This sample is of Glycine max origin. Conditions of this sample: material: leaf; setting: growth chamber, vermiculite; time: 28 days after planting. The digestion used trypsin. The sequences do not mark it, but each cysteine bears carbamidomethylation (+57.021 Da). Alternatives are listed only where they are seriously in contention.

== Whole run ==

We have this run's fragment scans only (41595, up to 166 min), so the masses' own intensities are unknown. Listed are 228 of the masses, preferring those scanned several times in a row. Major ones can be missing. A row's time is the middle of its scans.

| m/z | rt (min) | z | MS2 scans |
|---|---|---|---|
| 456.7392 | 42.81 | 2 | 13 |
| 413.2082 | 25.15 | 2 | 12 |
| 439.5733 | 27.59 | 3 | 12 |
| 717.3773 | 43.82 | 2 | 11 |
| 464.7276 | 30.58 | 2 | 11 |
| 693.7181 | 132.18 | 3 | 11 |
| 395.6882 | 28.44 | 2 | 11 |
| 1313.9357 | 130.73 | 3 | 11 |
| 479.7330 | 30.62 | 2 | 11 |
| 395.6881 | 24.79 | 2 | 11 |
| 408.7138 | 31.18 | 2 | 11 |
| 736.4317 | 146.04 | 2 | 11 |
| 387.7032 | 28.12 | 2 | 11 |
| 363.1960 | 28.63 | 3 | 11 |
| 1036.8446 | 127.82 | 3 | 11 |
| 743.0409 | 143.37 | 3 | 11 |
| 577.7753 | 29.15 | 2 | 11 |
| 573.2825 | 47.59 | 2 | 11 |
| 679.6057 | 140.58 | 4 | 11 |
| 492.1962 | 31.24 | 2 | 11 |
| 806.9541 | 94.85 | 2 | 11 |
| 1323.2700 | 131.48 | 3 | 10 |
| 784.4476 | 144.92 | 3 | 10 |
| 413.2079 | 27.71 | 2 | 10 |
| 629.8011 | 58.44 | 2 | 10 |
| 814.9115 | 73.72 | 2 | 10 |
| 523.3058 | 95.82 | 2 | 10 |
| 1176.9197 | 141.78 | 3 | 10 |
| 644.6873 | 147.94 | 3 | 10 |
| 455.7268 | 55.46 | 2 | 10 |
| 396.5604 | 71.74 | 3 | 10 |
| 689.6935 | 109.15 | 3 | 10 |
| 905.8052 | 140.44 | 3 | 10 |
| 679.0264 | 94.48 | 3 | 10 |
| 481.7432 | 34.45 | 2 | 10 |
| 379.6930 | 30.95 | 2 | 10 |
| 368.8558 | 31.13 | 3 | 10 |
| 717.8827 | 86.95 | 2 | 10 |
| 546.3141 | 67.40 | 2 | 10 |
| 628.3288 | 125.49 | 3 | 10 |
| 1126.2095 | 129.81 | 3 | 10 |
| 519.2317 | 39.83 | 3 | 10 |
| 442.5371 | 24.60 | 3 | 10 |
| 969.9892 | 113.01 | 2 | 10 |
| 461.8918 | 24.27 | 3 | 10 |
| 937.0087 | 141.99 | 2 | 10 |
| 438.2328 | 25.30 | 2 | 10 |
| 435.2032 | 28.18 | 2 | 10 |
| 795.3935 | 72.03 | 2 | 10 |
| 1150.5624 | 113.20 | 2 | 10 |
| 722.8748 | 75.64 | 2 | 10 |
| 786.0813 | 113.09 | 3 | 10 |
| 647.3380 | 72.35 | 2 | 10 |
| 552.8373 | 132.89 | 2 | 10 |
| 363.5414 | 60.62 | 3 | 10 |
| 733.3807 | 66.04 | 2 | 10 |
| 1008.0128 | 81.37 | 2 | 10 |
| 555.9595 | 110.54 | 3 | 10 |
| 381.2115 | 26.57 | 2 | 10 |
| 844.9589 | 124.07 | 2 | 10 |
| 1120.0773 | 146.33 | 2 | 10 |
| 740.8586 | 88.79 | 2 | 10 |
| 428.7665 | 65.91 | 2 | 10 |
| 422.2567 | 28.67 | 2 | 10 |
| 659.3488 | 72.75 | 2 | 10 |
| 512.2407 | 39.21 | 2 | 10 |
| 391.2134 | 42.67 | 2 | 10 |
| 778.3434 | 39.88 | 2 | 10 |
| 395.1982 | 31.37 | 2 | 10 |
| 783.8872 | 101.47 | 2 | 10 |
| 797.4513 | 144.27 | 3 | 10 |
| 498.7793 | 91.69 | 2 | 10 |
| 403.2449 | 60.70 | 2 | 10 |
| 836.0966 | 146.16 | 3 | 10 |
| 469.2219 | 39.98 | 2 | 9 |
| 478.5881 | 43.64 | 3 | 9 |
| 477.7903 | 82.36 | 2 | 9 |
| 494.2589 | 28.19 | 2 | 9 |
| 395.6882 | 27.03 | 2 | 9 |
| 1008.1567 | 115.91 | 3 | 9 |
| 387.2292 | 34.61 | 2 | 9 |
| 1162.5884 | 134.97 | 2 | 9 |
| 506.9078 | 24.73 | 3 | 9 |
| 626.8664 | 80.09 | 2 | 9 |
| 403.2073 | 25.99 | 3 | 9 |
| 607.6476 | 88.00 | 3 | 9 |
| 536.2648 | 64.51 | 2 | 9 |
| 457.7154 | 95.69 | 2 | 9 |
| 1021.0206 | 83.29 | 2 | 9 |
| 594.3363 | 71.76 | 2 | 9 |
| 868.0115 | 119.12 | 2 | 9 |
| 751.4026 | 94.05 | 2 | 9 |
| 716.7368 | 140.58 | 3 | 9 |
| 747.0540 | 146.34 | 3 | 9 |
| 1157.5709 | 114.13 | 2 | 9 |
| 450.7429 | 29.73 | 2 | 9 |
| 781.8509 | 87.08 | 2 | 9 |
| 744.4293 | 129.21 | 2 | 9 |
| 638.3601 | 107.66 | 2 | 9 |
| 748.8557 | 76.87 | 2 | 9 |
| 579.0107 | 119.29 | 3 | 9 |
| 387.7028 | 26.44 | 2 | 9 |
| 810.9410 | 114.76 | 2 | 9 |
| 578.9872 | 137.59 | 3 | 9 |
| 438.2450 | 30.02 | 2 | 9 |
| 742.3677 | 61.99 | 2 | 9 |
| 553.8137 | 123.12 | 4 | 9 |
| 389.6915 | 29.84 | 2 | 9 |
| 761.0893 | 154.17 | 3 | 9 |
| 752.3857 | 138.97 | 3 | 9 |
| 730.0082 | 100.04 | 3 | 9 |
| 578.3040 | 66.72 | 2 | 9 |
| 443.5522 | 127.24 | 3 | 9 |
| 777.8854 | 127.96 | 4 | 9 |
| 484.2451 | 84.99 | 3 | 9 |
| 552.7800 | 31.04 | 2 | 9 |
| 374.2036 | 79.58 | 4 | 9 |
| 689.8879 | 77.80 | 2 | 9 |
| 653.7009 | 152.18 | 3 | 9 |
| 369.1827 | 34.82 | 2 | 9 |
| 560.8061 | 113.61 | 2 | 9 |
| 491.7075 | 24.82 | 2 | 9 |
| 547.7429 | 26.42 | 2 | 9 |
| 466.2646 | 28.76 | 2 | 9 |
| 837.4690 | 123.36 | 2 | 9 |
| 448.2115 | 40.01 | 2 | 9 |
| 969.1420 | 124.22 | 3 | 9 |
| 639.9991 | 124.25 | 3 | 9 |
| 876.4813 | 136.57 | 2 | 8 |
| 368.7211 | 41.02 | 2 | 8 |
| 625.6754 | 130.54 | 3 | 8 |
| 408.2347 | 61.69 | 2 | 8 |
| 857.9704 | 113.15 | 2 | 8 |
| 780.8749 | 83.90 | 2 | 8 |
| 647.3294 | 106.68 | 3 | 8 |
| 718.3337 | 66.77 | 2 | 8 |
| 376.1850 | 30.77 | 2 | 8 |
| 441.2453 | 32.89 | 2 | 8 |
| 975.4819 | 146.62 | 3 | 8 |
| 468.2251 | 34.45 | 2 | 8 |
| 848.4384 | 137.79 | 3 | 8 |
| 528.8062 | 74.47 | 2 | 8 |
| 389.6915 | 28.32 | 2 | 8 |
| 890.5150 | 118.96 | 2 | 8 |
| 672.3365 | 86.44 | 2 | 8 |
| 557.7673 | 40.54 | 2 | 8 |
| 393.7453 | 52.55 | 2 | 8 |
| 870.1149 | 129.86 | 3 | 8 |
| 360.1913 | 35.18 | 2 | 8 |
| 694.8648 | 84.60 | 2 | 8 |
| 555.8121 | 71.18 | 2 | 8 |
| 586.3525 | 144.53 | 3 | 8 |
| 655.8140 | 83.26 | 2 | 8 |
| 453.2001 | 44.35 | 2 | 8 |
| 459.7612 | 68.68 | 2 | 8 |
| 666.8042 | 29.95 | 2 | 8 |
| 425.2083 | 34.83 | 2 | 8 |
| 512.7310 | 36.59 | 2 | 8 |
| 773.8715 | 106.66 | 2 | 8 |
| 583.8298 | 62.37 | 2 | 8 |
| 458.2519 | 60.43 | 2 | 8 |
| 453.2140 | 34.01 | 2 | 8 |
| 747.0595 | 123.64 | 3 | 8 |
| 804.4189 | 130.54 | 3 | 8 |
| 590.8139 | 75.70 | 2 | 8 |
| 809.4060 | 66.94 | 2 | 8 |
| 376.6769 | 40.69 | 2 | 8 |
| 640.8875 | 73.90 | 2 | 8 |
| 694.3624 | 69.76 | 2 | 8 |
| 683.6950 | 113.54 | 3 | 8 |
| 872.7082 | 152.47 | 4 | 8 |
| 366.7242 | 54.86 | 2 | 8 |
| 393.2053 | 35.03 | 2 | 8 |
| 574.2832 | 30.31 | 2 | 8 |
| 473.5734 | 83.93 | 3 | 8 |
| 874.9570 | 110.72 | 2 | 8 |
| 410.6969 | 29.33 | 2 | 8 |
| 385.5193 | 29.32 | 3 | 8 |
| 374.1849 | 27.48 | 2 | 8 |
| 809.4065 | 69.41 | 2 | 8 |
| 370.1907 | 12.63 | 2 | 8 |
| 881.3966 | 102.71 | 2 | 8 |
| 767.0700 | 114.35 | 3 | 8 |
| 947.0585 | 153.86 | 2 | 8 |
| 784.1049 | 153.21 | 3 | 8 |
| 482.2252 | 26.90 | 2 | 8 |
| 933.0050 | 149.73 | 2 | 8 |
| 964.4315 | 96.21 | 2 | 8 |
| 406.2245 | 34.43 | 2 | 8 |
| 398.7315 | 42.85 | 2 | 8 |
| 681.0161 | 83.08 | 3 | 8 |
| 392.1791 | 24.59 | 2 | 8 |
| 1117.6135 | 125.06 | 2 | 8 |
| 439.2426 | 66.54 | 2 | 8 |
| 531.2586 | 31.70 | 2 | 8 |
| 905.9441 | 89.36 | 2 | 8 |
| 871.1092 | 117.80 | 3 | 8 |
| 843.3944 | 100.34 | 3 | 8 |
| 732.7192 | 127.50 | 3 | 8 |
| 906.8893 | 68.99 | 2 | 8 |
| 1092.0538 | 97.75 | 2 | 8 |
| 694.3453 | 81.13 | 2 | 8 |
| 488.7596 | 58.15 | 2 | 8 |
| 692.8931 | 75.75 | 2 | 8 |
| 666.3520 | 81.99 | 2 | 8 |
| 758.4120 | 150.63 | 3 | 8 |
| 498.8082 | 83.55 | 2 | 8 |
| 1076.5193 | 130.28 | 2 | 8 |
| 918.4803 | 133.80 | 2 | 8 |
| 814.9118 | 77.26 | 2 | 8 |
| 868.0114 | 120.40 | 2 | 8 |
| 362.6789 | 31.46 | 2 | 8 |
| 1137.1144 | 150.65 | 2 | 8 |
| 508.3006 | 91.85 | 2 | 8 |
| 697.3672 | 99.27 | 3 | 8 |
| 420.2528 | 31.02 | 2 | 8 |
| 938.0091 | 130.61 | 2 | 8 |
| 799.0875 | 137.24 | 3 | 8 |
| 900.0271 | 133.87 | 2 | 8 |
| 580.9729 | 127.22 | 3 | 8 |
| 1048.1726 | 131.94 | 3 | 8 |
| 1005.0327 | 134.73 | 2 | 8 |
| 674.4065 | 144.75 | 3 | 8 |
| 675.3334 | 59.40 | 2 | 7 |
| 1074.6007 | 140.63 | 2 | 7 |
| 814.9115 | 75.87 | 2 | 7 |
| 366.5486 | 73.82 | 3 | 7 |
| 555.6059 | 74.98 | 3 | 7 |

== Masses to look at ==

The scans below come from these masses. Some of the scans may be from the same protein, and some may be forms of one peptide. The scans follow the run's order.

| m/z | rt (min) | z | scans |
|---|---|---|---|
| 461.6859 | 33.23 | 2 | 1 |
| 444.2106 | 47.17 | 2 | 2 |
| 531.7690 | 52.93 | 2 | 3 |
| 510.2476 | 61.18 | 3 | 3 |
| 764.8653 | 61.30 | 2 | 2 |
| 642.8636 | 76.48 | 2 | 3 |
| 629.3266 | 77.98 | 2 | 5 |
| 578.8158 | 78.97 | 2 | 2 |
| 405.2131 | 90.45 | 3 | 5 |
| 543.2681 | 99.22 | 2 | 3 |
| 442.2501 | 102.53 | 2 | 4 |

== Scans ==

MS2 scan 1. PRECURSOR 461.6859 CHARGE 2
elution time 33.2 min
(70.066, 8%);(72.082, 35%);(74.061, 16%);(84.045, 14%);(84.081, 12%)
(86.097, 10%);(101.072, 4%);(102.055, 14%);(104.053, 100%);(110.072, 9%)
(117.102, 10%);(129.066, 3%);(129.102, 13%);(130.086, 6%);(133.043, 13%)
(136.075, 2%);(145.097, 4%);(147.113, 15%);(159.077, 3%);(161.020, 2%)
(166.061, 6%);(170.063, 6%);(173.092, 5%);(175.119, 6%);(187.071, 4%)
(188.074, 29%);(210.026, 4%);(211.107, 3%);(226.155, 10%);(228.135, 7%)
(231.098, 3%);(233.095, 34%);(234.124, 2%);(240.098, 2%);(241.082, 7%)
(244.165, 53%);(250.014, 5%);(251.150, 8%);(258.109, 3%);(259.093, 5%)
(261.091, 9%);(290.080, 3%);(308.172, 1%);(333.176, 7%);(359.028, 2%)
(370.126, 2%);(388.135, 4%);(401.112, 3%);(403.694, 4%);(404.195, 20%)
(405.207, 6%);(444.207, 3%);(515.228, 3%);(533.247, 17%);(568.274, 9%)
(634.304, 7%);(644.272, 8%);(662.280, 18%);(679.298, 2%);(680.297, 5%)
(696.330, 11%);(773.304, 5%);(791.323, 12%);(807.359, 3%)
Marked peaks: 147.11 is y(1), 244.17 is y(2), 404.20 is y(3), 662.28 is y(5), 791.32 is y(6), 261.09 is b(2), 129.10 is y(1)-18, 130.09 is y(1)-17, 226.16 is y(2)-18, 515.23 is y(4)-18, 644.27 is y(5)-18, 233.10 is a(2), 231.10 is int EE-28, 241.08 is int EE-18, 259.09 is int EE, 290.08 is int EC, 370.13 is int EEE-18, 388.14 is int EEE, 70.07 is immonium P, 84.05 is immonium E-18, 84.08 is immonium K-17, 102.06 is immonium E, 104.05 is immonium M, 133.04 is immonium C(cam)
Likeliest peptide: MEEECPK
How sure: 99%
Looks chimeric with: IHGEEGGATAEGEK, 3+, precursor 462.22. Ions: 251.15 is b(2), 308.17 is b(3), 333.18 is y(3), 634.30 is y(6), 680.30 is b(7)

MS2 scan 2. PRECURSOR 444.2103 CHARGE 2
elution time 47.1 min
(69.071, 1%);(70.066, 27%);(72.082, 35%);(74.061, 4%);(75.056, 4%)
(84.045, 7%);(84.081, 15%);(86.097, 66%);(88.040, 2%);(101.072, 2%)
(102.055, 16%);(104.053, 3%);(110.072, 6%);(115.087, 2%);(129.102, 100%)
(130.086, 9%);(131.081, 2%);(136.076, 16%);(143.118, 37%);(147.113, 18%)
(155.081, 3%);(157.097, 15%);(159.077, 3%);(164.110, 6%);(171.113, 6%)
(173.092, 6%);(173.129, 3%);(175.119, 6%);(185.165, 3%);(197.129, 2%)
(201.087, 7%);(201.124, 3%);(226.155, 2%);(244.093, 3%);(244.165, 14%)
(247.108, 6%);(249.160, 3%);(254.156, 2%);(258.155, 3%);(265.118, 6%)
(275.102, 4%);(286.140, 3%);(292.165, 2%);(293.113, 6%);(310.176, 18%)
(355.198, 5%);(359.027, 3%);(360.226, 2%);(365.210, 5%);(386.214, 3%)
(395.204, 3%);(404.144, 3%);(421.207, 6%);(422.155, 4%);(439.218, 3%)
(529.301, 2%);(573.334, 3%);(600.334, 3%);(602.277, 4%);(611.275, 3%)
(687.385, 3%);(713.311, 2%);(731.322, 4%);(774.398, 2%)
Marked peaks: 147.11 is y(1), 310.18 is y(2), 439.22 is y(3), 602.28 is y(4), 731.32 is y(5), 157.10 is b(2), 286.14 is b(3), 130.09 is y(1)-17, 292.17 is y(2)-18, 421.21 is y(3)-18, 713.31 is y(5)-18, 129.10 is a(2), 265.12 is int EY-28, 275.10 is int EY-18, 293.11 is int EY, 404.14 is int EYE-18, 422.16 is int EYE, 72.08 is immonium V, 84.05 is immonium E-18, 84.08 is immonium K-17, 102.06 is immonium E, 136.08 is immonium Y
Likeliest peptide: GVEYEYK
How sure: 99%

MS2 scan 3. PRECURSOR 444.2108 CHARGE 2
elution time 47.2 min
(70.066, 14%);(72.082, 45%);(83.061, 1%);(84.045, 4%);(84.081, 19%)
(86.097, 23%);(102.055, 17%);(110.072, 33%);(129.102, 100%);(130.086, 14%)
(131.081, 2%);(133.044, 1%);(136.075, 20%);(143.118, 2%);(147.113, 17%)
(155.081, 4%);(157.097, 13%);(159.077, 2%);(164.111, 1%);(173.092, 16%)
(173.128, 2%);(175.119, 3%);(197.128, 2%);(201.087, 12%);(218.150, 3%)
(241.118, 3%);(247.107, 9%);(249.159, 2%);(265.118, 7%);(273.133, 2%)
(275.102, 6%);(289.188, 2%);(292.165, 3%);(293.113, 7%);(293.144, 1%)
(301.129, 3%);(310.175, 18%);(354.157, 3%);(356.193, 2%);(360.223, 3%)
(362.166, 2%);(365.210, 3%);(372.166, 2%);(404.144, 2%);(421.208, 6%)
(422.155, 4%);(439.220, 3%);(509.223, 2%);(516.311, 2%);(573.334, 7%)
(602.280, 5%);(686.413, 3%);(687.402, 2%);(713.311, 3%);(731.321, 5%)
The same precursor as scan 2 and at about the same time. The peaks in common include scan 2's b(2), y(1), y(2), y(3), y(4) and y(5).
Marked peaks: 147.11 is y(1), 310.18 is y(2), 439.22 is y(3), 602.28 is y(4), 731.32 is y(5), 157.10 is b(2), 130.09 is y(1)-17, 292.17 is y(2)-18, 421.21 is y(3)-18, 713.31 is y(5)-18, 129.10 is a(2), 265.12 is int EY-28, 275.10 is int EY-18, 293.11 is int EY, 404.14 is int EYE-18, 422.16 is int EYE, 72.08 is immonium V, 84.05 is immonium E-18, 84.08 is immonium K-17, 102.06 is immonium E, 136.08 is immonium Y
Likeliest peptide: GVEYEYK
How sure: 99%

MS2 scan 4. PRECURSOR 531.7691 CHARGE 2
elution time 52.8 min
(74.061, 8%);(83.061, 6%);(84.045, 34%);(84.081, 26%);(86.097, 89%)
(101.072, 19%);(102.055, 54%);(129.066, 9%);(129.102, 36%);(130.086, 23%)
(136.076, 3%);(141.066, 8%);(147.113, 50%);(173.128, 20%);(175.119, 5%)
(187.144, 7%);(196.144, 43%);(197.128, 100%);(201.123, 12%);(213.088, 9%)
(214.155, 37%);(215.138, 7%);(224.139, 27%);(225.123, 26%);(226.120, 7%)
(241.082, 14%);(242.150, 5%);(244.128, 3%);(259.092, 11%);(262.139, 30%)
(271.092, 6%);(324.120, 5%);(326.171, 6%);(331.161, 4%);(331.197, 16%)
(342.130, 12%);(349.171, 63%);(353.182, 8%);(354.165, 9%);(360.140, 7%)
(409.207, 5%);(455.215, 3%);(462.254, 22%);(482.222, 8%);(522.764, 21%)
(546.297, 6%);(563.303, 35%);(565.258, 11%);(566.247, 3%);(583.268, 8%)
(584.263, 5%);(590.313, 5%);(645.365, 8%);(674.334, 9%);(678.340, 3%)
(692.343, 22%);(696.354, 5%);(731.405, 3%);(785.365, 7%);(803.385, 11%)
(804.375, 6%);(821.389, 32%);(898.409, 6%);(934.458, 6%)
Marked peaks: 147.11 is y(1), 262.14 is y(2), 349.17 is y(3), 462.25 is y(4), 563.30 is y(5), 692.34 is y(6), 821.39 is y(7), 242.15 is b(2), 129.10 is y(1)-18, 130.09 is y(1)-17, 244.13 is y(2)-18, 331.16 is y(3)-18, 674.33 is y(6)-18, 224.14 is b(2)-18, 225.12 is b(2)-17, 353.18 is b(3)-18, 354.17 is b(3)-17, 482.22 is b(4)-18, 583.27 is b(5)-18, 696.35 is b(6)-18, 898.41 is b(8)-18, 101.07 is a(1), 214.16 is a(2), 522.76 is precursor-18(2+), 173.13 is int LS-28, 187.14 is int TL-28, 197.13 is int TL-18, 201.12 is int LS, 215.14 is int TL, 241.08 is int EE-18, 259.09 is int EE, 342.13 is int EET-18, 360.14 is int EET, 74.06 is immonium T, 84.05 is immonium E-18, 84.08 is immonium K-17, 86.10 is immonium L/I, 102.06 is immonium E
Likeliest peptide: QLEETLSDK
How sure: 99%

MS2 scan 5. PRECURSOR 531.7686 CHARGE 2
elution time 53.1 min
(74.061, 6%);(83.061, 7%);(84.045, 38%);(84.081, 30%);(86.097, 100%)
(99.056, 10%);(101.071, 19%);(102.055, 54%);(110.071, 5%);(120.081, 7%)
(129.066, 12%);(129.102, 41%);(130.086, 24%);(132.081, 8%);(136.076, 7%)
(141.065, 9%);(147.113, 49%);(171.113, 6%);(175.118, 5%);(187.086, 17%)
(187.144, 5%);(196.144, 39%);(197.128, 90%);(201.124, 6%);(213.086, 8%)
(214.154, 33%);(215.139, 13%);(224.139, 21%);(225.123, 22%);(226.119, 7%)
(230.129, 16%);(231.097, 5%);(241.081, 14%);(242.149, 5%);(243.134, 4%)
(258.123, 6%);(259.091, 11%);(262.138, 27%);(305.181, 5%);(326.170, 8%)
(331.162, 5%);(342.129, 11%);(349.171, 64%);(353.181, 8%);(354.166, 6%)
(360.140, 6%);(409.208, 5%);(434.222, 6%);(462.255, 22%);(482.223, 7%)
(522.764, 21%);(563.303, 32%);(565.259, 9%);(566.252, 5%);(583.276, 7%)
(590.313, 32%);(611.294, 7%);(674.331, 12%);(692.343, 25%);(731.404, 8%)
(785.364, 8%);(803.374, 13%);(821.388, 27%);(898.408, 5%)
Same precursor as scan 4 and at about the same time. Shared peaks include that scan's b(2), y(1), y(2), y(3), y(4), y(5), y(6) and y(7).
Marked peaks: 147.11 is y(1), 262.14 is y(2), 349.17 is y(3), 462.26 is y(4), 563.30 is y(5), 692.34 is y(6), 821.39 is y(7), 242.15 is b(2), 129.10 is y(1)-18, 130.09 is y(1)-17, 331.16 is y(3)-18, 674.33 is y(6)-18, 803.37 is y(7)-18, 224.14 is b(2)-18, 225.12 is b(2)-17, 353.18 is b(3)-18, 354.17 is b(3)-17, 482.22 is b(4)-18, 583.28 is b(5)-18, 898.41 is b(8)-18, 101.07 is a(1), 214.15 is a(2), 522.76 is precursor-18(2+), 187.14 is int TL-28, 197.13 is int TL-18, 201.12 is int LS, 213.09 is int ET-18, 215.14 is int TL, 231.10 is int ET, 241.08 is int EE-18, 243.13 is int LE, 259.09 is int EE, 342.13 is int EET-18, 360.14 is int EET, 74.06 is immonium T, 84.05 is immonium E-18, 84.08 is immonium K-17, 86.10 is immonium L/I, 102.06 is immonium E
Likeliest peptide: QLEETLSDK
How sure: 99%

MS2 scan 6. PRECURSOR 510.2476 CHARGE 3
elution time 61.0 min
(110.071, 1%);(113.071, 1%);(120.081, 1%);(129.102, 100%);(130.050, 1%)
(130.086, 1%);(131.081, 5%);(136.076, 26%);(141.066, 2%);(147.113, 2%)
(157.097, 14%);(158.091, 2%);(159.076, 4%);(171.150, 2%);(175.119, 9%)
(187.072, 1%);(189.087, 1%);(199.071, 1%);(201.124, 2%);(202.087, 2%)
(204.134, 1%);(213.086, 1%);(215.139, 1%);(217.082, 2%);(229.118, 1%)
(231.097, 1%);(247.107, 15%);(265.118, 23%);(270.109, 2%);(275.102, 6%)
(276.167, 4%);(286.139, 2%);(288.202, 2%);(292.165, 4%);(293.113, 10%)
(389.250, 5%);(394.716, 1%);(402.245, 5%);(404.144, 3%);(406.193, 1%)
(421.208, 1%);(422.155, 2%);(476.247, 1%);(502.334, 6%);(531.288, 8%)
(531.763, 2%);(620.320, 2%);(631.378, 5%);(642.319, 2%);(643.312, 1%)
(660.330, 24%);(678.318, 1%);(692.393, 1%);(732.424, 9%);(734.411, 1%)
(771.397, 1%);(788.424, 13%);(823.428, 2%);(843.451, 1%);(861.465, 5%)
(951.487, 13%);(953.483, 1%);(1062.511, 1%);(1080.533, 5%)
Against scan 3, the neutral mass is about 641.31 Da heavier. Shared peaks include that scan's b(2). Shifted by that mass: that scan's y(1) to 788.42 (y(6) here), y(2) to 951.49 (y(7) here), y(3) to 1080.53 (y(8) here).
Marked peaks: 175.12 is y(1), 288.20 is y(2), 402.25 is y(3), 531.29 is y(4), 660.33 is y(5), 788.42 is y(6), 394.72 is y(6)(2+), 951.49 is y(7), 476.25 is y(7)(2+), 1080.53 is y(8), 157.10 is b(2), 286.14 is b(3), 158.09 is y(1)-17, 642.32 is y(5)-18, 771.40 is y(6)-17, 1062.51 is y(8)-18, 531.76 is y(8)-18(2+), 129.10 is a(2), 201.12 is int VE-28, 229.12 is int VE, 265.12 is int EY-28, 275.10 is int EY-18, 292.17 is int YK, 293.11 is int EY, 404.14 is int EYE-18, 421.21 is int EYK, 422.16 is int EYE, 136.08 is immonium Y
Likeliest peptide: GVEYEYKEENLR
How sure: 99%
Looks chimeric with: ASETELLTR, 2+, precursor 510.27. Ions: 159.08 is b(2), 276.17 is y(2), 389.25 is y(3), 502.33 is y(4), 631.38 is y(5), 732.42 is y(6), 861.47 is y(7)

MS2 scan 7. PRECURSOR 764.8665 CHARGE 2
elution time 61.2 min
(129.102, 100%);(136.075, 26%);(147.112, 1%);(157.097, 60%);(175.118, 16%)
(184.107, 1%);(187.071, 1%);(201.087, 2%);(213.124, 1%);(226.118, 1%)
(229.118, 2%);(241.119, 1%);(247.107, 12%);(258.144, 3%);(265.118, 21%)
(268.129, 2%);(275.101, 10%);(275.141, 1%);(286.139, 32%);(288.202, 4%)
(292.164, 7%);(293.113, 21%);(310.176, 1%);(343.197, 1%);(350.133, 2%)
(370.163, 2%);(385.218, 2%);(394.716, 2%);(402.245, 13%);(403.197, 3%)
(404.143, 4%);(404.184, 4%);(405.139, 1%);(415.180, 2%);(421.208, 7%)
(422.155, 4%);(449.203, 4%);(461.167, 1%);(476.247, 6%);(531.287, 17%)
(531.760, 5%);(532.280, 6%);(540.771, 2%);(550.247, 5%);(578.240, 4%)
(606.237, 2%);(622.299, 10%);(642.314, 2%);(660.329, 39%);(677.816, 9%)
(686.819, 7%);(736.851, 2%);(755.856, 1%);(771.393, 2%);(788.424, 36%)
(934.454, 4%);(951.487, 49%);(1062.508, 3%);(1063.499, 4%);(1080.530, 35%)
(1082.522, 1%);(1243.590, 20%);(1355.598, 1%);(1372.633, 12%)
The same neutral mass as scan 6, at another charge and at about the same time. Recurring here: that scan's y(3), y(4), y(5), y(6), y(6)(2+), y(7), y(7)(2+) and y(8).
Marked peaks: 175.12 is y(1), 288.20 is y(2), 402.25 is y(3), 531.29 is y(4), 660.33 is y(5), 788.42 is y(6), 394.72 is y(6)(2+), 951.49 is y(7), 476.25 is y(7)(2+), 1080.53 is y(8), 540.77 is y(8)(2+), 1243.59 is y(9), 622.30 is y(9)(2+), 1372.63 is y(10), 686.82 is y(10)(2+), 157.10 is b(2), 286.14 is b(3), 449.20 is b(4), 578.24 is b(5), 677.82 is b(11)(2+), 385.22 is y(3)-17, 642.31 is y(5)-18, 771.39 is y(6)-17, 934.45 is y(7)-17, 1063.50 is y(8)-17, 531.76 is y(8)-18(2+), 1355.60 is y(10)-17, 268.13 is b(3)-18, 129.10 is a(2), 258.14 is a(3), 421.21 is a(4), 550.25 is a(5), 755.86 is precursor-18(2+), 229.12 is int VE, 265.12 is int EY-28, 275.10 is int EY-18, 292.16 is int YK, 293.11 is int EY, 404.14 is int EYE-18, 422.16 is int EYE, 136.08 is immonium Y
Likeliest peptide: GVEYEYKEENLR
How sure: 99%

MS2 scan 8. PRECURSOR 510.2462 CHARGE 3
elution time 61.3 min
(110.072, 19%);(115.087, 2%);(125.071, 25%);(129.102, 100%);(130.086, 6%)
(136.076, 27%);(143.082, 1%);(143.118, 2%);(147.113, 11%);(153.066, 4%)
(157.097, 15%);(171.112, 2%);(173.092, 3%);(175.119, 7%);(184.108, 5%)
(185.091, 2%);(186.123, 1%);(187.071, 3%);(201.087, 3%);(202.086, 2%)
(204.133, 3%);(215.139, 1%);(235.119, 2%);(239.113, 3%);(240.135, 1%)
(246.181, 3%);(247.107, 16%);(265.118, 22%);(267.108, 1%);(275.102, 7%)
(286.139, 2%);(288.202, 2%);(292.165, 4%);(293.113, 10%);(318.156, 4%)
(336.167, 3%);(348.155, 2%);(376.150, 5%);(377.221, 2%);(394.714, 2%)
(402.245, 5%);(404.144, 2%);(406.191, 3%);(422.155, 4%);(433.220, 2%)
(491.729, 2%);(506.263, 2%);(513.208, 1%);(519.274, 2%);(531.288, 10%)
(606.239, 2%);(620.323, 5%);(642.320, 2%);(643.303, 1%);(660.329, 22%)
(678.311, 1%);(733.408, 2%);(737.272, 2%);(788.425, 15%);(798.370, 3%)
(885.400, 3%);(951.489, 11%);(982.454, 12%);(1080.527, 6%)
Same neutral mass as scan 7, in a different charge state and at about the same time. Recurring here: that scan's y(2), y(3), y(4), y(5), y(6), y(6)(2+), y(7) and y(8).
Marked peaks: 175.12 is y(1), 288.20 is y(2), 402.25 is y(3), 531.29 is y(4), 660.33 is y(5), 788.43 is y(6), 394.71 is y(6)(2+), 951.49 is y(7), 1080.53 is y(8), 157.10 is b(2), 286.14 is b(3), 642.32 is y(5)-18, 643.30 is y(5)-17, 678.31 is y(10)-17(2+), 129.10 is a(2), 265.12 is int EY-28, 275.10 is int EY-18, 292.17 is int YK, 293.11 is int EY, 404.14 is int EYE-18, 422.16 is int EYE, 136.08 is immonium Y
Likeliest peptide: GVEYEYKEENLR
How sure: 99%
Looks chimeric with: NPPTHPSYEEMVK, 3+, precursor 510.24. Ions: 147.11 is y(1), 246.18 is y(2), 377.22 is y(3), 506.26 is y(4), 798.37 is y(6), 885.40 is y(7), 982.45 is y(8)

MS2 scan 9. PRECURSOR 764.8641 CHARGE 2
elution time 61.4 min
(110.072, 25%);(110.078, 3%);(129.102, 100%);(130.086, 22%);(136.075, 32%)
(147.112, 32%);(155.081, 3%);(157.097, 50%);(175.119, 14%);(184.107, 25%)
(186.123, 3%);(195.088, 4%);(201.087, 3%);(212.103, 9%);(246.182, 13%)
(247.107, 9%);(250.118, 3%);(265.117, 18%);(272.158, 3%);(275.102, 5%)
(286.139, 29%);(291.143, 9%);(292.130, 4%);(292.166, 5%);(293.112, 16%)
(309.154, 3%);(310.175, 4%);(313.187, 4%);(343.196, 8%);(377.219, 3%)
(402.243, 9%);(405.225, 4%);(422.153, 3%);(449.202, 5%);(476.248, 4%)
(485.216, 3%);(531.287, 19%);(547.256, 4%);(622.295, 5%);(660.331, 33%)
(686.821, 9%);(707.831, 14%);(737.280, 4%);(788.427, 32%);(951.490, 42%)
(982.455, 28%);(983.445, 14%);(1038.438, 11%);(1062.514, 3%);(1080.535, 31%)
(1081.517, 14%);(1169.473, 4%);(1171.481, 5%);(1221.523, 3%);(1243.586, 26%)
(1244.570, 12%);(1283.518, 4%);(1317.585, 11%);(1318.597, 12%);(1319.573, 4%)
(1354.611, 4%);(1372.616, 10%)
Same neutral mass as scan 8, at another charge and at about the same time. Shared peaks include that scan's b(3), y(1), y(3), y(4), y(5), y(6), y(7) and y(8).
Marked peaks: 175.12 is y(1), 402.24 is y(3), 531.29 is y(4), 660.33 is y(5), 788.43 is y(6), 951.49 is y(7), 476.25 is y(7)(2+), 1080.54 is y(8), 1243.59 is y(9), 622.30 is y(9)(2+), 1372.62 is y(10), 686.82 is y(10)(2+), 157.10 is b(2), 286.14 is b(3), 449.20 is b(4), 1354.61 is b(11), 1062.51 is y(8)-18, 129.10 is a(2), 265.12 is int EY-28, 275.10 is int EY-18, 292.17 is int YK, 293.11 is int EY, 422.15 is int EYE, 136.08 is immonium Y
Likeliest peptide: GVEYEYKEENLR
How sure: 99%

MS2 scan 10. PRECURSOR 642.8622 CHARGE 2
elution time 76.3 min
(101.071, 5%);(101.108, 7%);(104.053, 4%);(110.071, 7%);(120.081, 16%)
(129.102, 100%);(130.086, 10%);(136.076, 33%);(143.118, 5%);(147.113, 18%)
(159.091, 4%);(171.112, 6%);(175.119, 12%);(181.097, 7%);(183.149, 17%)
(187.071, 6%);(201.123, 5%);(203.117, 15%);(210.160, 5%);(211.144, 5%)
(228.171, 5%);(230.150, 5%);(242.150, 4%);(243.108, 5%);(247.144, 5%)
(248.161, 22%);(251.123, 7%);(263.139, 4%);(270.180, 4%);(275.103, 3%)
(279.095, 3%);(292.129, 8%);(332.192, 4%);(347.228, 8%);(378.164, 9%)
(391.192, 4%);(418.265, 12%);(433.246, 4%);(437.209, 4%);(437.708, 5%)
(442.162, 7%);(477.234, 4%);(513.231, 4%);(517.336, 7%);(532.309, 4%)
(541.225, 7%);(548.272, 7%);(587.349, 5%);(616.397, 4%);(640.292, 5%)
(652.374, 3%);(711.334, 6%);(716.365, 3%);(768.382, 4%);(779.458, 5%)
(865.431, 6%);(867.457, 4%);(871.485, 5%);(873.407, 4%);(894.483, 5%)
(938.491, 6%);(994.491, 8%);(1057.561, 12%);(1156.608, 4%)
Marked peaks: 147.11 is y(1), 248.16 is y(2), 347.23 is y(3), 418.27 is y(4), 517.34 is y(5), 616.40 is y(6), 779.46 is y(7), 894.48 is y(8), 1057.56 is y(9), 1156.61 is y(10), 228.17 is b(2), 768.38 is b(6), 867.46 is b(7), 938.49 is b(8), 129.10 is y(1)-18, 130.09 is y(1)-17, 230.15 is y(2)-18, 210.16 is b(2)-18, 211.14 is b(2)-17, 101.11 is a(1), 270.18 is int VVA, 378.16 is int VYD, 433.25 is int YVVA, 442.16 is int YDY, 477.23 is int DYVV, 541.23 is int VYDY, 136.08 is immonium Y
Likeliest peptide: KVYDYVVAVTK
How sure: 99%

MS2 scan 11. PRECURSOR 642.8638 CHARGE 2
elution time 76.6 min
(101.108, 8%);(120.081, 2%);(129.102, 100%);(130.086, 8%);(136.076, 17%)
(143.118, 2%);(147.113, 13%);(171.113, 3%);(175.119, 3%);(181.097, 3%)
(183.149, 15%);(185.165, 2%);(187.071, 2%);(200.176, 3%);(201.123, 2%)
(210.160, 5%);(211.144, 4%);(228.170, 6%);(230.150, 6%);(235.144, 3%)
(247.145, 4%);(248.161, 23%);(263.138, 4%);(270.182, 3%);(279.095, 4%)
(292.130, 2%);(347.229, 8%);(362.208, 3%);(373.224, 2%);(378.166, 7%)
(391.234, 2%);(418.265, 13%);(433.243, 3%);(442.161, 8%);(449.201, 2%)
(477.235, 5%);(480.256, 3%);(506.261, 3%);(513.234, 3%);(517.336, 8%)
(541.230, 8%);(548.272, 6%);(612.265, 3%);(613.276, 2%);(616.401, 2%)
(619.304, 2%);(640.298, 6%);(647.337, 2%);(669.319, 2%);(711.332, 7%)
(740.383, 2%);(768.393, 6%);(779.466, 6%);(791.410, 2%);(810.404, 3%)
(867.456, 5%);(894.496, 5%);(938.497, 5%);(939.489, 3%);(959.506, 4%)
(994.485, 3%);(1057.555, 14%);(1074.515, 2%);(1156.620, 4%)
The same precursor as scan 10 and at about the same time. Shared peaks include scan 10's y(3), y(4), y(5), y(6), y(7), y(8), y(9) and y(10).
Marked peaks: 147.11 is y(1), 248.16 is y(2), 347.23 is y(3), 418.27 is y(4), 517.34 is y(5), 616.40 is y(6), 779.47 is y(7), 894.50 is y(8), 1057.56 is y(9), 1156.62 is y(10), 228.17 is b(2), 391.23 is b(3), 506.26 is b(4), 669.32 is b(5), 768.39 is b(6), 867.46 is b(7), 938.50 is b(8), 129.10 is y(1)-18, 130.09 is y(1)-17, 230.15 is y(2)-18, 210.16 is b(2)-18, 211.14 is b(2)-17, 373.22 is b(3)-18, 101.11 is a(1), 200.18 is a(2), 143.12 is int VA-28, 171.11 is int VA, 201.12 is int VT, 235.14 is int VY-28, 263.14 is int VY, 270.18 is int VVA, 279.10 is int YD, 362.21 is int YVV, 378.17 is int VYD, 433.24 is int YVVA, 442.16 is int YDY, 477.24 is int DYVV, 541.23 is int VYDY, 136.08 is immonium Y
Likeliest peptide: KVYDYVVAVTK
How sure: 99%

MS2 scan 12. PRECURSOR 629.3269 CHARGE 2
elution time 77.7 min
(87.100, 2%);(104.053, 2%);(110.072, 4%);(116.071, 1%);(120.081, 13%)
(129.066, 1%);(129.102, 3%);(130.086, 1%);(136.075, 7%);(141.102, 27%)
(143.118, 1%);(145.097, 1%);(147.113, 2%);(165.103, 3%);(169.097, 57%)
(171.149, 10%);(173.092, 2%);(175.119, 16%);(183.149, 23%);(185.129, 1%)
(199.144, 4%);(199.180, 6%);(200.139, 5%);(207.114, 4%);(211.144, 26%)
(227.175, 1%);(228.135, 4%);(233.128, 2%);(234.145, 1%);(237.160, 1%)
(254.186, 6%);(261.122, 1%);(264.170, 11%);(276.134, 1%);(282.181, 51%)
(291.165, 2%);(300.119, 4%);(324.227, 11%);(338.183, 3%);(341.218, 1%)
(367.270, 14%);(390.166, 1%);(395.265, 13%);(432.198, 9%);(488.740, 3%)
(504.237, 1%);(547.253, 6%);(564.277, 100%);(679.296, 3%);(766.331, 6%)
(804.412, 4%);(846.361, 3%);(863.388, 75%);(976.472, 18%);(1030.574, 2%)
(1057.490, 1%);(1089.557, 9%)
Marked peaks: 175.12 is y(1), 564.28 is y(4), 766.33 is y(6), 863.39 is y(7), 432.20 is y(7)(2+), 976.47 is y(8), 488.74 is y(8)(2+), 1089.56 is y(9), 169.10 is b(2), 282.18 is b(3), 395.27 is b(4), 547.25 is y(4)-17, 846.36 is y(7)-17, 264.17 is b(3)-18, 141.10 is a(2), 254.19 is a(3), 367.27 is a(4), 183.15 is int PI-28, 199.18 is int IL-28, 211.14 is int PI, 227.18 is int IL, 233.13 is int PY-28, 261.12 is int PY, 300.12 is int PSD, 324.23 is int PIL, 390.17 is int PYE, 136.08 is immonium Y
Likeliest peptide: APILPSDPYER
How sure: 99%

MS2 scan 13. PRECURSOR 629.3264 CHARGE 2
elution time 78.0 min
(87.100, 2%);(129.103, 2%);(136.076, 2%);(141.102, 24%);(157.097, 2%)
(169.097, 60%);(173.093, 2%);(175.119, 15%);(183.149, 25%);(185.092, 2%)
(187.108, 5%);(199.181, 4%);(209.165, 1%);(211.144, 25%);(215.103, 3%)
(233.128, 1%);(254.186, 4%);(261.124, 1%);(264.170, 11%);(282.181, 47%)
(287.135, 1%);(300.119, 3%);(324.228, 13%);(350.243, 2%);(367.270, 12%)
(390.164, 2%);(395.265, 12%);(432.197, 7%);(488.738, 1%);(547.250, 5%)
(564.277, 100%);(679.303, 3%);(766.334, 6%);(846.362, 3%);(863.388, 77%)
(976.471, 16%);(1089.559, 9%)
The same precursor as scan 12 and at about the same time. The peaks in common include that scan's y(1), y(4), y(6), y(7), y(7)(2+), y(8), y(8)(2+) and y(9).
Marked peaks: 175.12 is y(1), 564.28 is y(4), 679.30 is y(5), 766.33 is y(6), 863.39 is y(7), 432.20 is y(7)(2+), 976.47 is y(8), 488.74 is y(8)(2+), 1089.56 is y(9), 169.10 is b(2), 282.18 is b(3), 395.27 is b(4), 287.14 is y(2)-17, 547.25 is y(4)-17, 846.36 is y(7)-17, 264.17 is b(3)-18, 141.10 is a(2), 254.19 is a(3), 367.27 is a(4), 157.10 is int PS-28, 183.15 is int PI-28, 185.09 is int PS, 211.14 is int PI, 233.13 is int PY-28, 261.12 is int PY, 300.12 is int PSD, 324.23 is int PIL, 390.16 is int PYE, 136.08 is immonium Y
Likeliest peptide: APILPSDPYER
How sure: 99%

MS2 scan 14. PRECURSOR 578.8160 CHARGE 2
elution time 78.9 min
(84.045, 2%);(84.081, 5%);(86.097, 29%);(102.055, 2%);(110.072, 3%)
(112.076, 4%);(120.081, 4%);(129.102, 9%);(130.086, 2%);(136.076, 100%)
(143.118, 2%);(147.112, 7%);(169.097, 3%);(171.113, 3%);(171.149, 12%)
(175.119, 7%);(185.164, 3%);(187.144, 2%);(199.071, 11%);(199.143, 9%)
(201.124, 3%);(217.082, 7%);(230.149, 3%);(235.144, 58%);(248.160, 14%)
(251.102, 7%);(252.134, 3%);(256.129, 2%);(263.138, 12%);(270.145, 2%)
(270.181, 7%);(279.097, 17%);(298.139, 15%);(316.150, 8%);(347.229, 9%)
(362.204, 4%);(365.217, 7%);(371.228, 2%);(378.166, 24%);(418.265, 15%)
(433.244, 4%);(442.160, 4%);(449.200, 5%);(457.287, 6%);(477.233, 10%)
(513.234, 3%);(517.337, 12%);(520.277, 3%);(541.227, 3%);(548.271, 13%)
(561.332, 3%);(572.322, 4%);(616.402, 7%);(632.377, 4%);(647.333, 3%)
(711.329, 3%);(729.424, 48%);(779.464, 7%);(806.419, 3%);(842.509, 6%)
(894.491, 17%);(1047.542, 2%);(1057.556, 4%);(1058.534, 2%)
Compared with scan 10, this peptide measures about 128.09 Da lighter. Recurring here: that scan's y(2), y(3), y(4), y(5), y(6), y(7), y(8) and y(9).
Marked peaks: 147.11 is y(1), 248.16 is y(2), 347.23 is y(3), 418.27 is y(4), 517.34 is y(5), 616.40 is y(6), 779.46 is y(7), 894.49 is y(8), 1057.56 is y(9), 263.14 is b(2), 378.17 is b(3), 541.23 is b(4), 129.10 is y(1)-18, 130.09 is y(1)-17, 230.15 is y(2)-18, 520.28 is y(9)-18(2+), 235.14 is a(2), 513.23 is a(4), 143.12 is int VA-28, 171.11 is int VA, 171.15 is int VV-28, 199.14 is int VV, 201.12 is int VT, 251.10 is int YD-28, 270.18 is int VVA, 279.10 is int YD, 362.20 is int YVV, 371.23 is int VAVT, 433.24 is int YVVA, 442.16 is int YDY, 477.23 is int DYVV, 84.08 is immonium K-17, 136.08 is immonium Y
Likeliest peptide: VYDYVVAVTK
How sure: 99%

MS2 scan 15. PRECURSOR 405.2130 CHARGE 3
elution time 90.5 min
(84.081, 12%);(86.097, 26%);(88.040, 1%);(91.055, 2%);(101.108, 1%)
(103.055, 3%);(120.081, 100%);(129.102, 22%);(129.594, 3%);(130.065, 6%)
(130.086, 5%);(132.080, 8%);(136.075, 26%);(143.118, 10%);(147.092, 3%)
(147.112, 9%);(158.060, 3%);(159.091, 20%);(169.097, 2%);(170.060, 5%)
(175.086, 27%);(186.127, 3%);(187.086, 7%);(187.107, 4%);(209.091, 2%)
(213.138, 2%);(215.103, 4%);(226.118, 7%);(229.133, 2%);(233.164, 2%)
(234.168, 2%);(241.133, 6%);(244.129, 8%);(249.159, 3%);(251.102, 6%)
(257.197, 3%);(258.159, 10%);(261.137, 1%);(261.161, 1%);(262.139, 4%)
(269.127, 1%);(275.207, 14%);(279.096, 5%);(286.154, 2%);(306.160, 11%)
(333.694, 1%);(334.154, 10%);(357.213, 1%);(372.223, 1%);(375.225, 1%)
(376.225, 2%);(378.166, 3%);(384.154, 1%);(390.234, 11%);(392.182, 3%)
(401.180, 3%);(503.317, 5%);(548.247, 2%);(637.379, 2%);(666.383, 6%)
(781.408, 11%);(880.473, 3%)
Marked peaks: 147.11 is y(1), 275.21 is y(2), 390.23 is y(3), 503.32 is y(4), 666.38 is y(5), 333.69 is y(5)(2+), 781.41 is y(6), 880.47 is y(7), 334.15 is b(2), 548.25 is b(4), 129.10 is y(1)-18, 130.09 is y(1)-17, 257.20 is y(2)-18, 129.59 is y(2)-17(2+), 372.22 is y(3)-18, 187.11 is y(3)-17(2+), 306.16 is a(2), 215.10 is int VD, 244.13 is int DK, 251.10 is int DY-28, 258.16 is int WV-28, 279.10 is int DY, 286.15 is int WV, 357.21 is int IDK, 378.17 is int VDY, 392.18 is int DYI, 401.18 is int WVD, 84.08 is immonium K-17, 86.10 is immonium L/I, 88.04 is immonium D, 101.11 is immonium K, 120.08 is immonium F, 136.08 is immonium Y, 159.09 is immonium W
Likeliest peptide: FWVDYIDKK
How sure: 99%

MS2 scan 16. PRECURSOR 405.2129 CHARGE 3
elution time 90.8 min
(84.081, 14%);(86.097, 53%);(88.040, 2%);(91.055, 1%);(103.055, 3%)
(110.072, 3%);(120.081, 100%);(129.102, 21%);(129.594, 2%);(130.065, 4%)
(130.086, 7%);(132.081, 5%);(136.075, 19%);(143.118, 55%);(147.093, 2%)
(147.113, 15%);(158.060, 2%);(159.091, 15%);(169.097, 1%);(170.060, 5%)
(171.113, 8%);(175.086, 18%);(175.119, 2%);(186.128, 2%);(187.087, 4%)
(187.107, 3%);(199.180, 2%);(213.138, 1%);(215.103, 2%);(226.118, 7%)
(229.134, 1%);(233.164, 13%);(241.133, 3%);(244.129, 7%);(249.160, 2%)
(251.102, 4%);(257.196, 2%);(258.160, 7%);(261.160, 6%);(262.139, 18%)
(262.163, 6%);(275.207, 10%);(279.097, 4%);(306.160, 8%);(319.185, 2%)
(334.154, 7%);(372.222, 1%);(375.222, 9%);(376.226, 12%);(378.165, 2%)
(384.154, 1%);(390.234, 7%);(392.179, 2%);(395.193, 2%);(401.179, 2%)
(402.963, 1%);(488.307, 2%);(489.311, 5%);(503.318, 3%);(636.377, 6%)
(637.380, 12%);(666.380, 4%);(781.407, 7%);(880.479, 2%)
Same precursor as scan 15 and at about the same time. The peaks in common include that scan's b(2), y(1), y(2), y(3), y(4), y(5), y(6) and y(7).
Marked peaks: 147.11 is y(1), 275.21 is y(2), 390.23 is y(3), 503.32 is y(4), 666.38 is y(5), 781.41 is y(6), 880.48 is y(7), 334.15 is b(2), 129.10 is y(1)-18, 130.09 is y(1)-17, 257.20 is y(2)-18, 129.59 is y(2)-17(2+), 372.22 is y(3)-18, 187.11 is y(3)-17(2+), 306.16 is a(2), 215.10 is int VD, 244.13 is int DK, 251.10 is int DY-28, 279.10 is int DY, 378.17 is int VDY, 392.18 is int DYI, 401.18 is int WVD, 84.08 is immonium K-17, 86.10 is immonium L/I, 88.04 is immonium D, 120.08 is immonium F, 136.08 is immonium Y, 159.09 is immonium W
Likeliest peptide: FWVDYIDKK
How sure: 99%

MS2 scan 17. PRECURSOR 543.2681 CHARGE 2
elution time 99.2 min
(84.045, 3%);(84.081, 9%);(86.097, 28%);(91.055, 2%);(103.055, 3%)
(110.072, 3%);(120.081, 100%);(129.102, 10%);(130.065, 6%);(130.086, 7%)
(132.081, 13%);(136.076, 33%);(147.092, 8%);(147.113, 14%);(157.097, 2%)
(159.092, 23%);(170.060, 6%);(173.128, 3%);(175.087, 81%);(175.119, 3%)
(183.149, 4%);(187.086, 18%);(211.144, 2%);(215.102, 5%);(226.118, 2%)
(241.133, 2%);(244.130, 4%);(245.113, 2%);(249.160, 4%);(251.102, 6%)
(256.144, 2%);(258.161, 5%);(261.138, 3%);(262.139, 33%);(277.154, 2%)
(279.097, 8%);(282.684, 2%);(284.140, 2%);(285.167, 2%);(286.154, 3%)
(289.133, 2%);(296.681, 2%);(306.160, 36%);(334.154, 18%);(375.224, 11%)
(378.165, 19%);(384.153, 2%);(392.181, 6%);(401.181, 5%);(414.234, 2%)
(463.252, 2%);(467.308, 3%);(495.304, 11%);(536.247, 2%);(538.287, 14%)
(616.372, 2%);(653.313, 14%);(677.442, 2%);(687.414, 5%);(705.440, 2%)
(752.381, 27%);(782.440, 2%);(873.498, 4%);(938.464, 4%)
Against scan 16, this peptide measures about 128.10 Da lighter. Recurring here: that scan's b(2) and y(1). Moved by the same mass: scan 16's y(3) to 262.14 (y(2) here), y(4) to 375.22 (y(3) here), y(5) to 538.29 (y(4) here), y(6) to 653.31 (y(5) here), y(7) to 752.38 (y(6) here).
Marked peaks: 147.11 is y(1), 262.14 is y(2), 375.22 is y(3), 538.29 is y(4), 653.31 is y(5), 752.38 is y(6), 938.46 is y(7), 334.15 is b(2), 129.10 is y(1)-18, 130.09 is y(1)-17, 244.13 is y(2)-18, 245.11 is y(2)-17, 306.16 is a(2), 215.10 is int VD, 249.16 is int YI-28, 251.10 is int DY-28, 258.16 is int WV-28, 277.15 is int YI, 279.10 is int DY, 286.15 is int WV, 378.17 is int VDY, 392.18 is int DYI, 401.18 is int WVD, 84.08 is immonium K-17, 86.10 is immonium L/I, 120.08 is immonium F, 136.08 is immonium Y, 159.09 is immonium W
Likeliest peptide: FWVDYIDK
How sure: 99%

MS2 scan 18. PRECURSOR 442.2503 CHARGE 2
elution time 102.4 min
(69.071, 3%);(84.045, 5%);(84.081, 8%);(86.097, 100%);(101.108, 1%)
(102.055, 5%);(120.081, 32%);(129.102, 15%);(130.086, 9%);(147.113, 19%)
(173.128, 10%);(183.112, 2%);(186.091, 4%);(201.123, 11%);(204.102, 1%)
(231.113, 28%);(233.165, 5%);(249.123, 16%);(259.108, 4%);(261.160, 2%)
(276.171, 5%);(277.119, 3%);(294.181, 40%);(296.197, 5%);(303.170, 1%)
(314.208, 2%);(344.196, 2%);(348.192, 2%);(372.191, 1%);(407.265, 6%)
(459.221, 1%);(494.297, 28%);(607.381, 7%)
Marked peaks: 147.11 is y(1), 294.18 is y(2), 407.27 is y(3), 494.30 is y(4), 607.38 is y(5), 277.12 is b(2), 129.10 is y(1)-18, 130.09 is y(1)-17, 276.17 is y(2)-18, 259.11 is b(2)-18, 372.19 is b(3)-18, 459.22 is b(4)-18, 102.06 is a(1), 249.12 is a(2), 173.13 is int IS-28, 183.11 is int IS-18, 201.12 is int IS, 233.17 is int FI-28, 261.16 is int FI, 296.20 is int ISI-18, 314.21 is int ISI, 348.19 is int FIS, 84.05 is immonium E-18, 84.08 is immonium K-17, 86.10 is immonium L/I, 101.11 is immonium K, 120.08 is immonium F
Likeliest peptide: EFISIFK
How sure: 99%

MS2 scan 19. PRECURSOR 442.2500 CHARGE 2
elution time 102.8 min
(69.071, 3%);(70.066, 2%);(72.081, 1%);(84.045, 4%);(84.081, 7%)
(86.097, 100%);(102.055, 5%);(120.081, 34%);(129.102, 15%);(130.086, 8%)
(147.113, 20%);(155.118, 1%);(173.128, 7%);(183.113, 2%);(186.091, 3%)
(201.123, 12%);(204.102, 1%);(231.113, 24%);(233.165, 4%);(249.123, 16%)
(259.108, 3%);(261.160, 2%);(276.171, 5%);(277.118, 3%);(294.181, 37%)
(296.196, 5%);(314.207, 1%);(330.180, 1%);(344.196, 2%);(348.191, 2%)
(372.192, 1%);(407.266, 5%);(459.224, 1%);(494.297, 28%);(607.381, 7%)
Same precursor as scan 18 and at about the same time. The peaks in common include scan 18's b(2), y(1), y(2), y(3), y(4) and y(5).
Marked peaks: 147.11 is y(1), 294.18 is y(2), 407.27 is y(3), 494.30 is y(4), 607.38 is y(5), 277.12 is b(2), 129.10 is y(1)-18, 130.09 is y(1)-17, 276.17 is y(2)-18, 259.11 is b(2)-18, 372.19 is b(3)-18, 459.22 is b(4)-18, 102.06 is a(1), 249.12 is a(2), 173.13 is int IS-28, 183.11 is int IS-18, 201.12 is int IS, 233.17 is int FI-28, 261.16 is int FI, 296.20 is int ISI-18, 314.21 is int ISI, 330.18 is int FIS-18, 348.19 is int FIS, 84.05 is immonium E-18, 84.08 is immonium K-17, 86.10 is immonium L/I, 120.08 is immonium F
Likeliest peptide: EFISIFK
How sure: 99%

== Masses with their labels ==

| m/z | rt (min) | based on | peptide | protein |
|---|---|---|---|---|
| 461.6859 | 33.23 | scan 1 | MEEECPK | GSTU37 |
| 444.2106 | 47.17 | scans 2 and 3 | GVEYEYK | GSTU37 |
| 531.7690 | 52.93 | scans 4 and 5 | QLEETLSDK | GSTU37 |
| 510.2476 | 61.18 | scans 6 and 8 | GVEYEYKEENLR | GSTU37 |
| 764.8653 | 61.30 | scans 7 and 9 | GVEYEYKEENLR | GSTU37 |
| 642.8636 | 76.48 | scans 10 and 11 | KVYDYVVAVTK | GSTU37 |
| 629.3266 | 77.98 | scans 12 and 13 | APILPSDPYER | GSTU37 |
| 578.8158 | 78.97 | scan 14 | VYDYVVAVTK | GSTU37 |
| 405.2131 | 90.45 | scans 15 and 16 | FWVDYIDKK | GSTU37 |
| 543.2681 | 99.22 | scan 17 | FWVDYIDK | GSTU37 |
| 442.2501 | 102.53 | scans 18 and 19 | EFISIFK | GSTU37 |

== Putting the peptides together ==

- Scans 1, 2, 3, 4, 5, 6, 7, 8, 9, 10, 11, 12, 13, 14, 15, 16, 17, 18 and 19: 10 peptides of glutathione transferase (GSTU37, C6TAT2). These scans cover residues 27-38, 82-92, 97-105, 127-142, 175-181 and 204-214 of its 219 residues.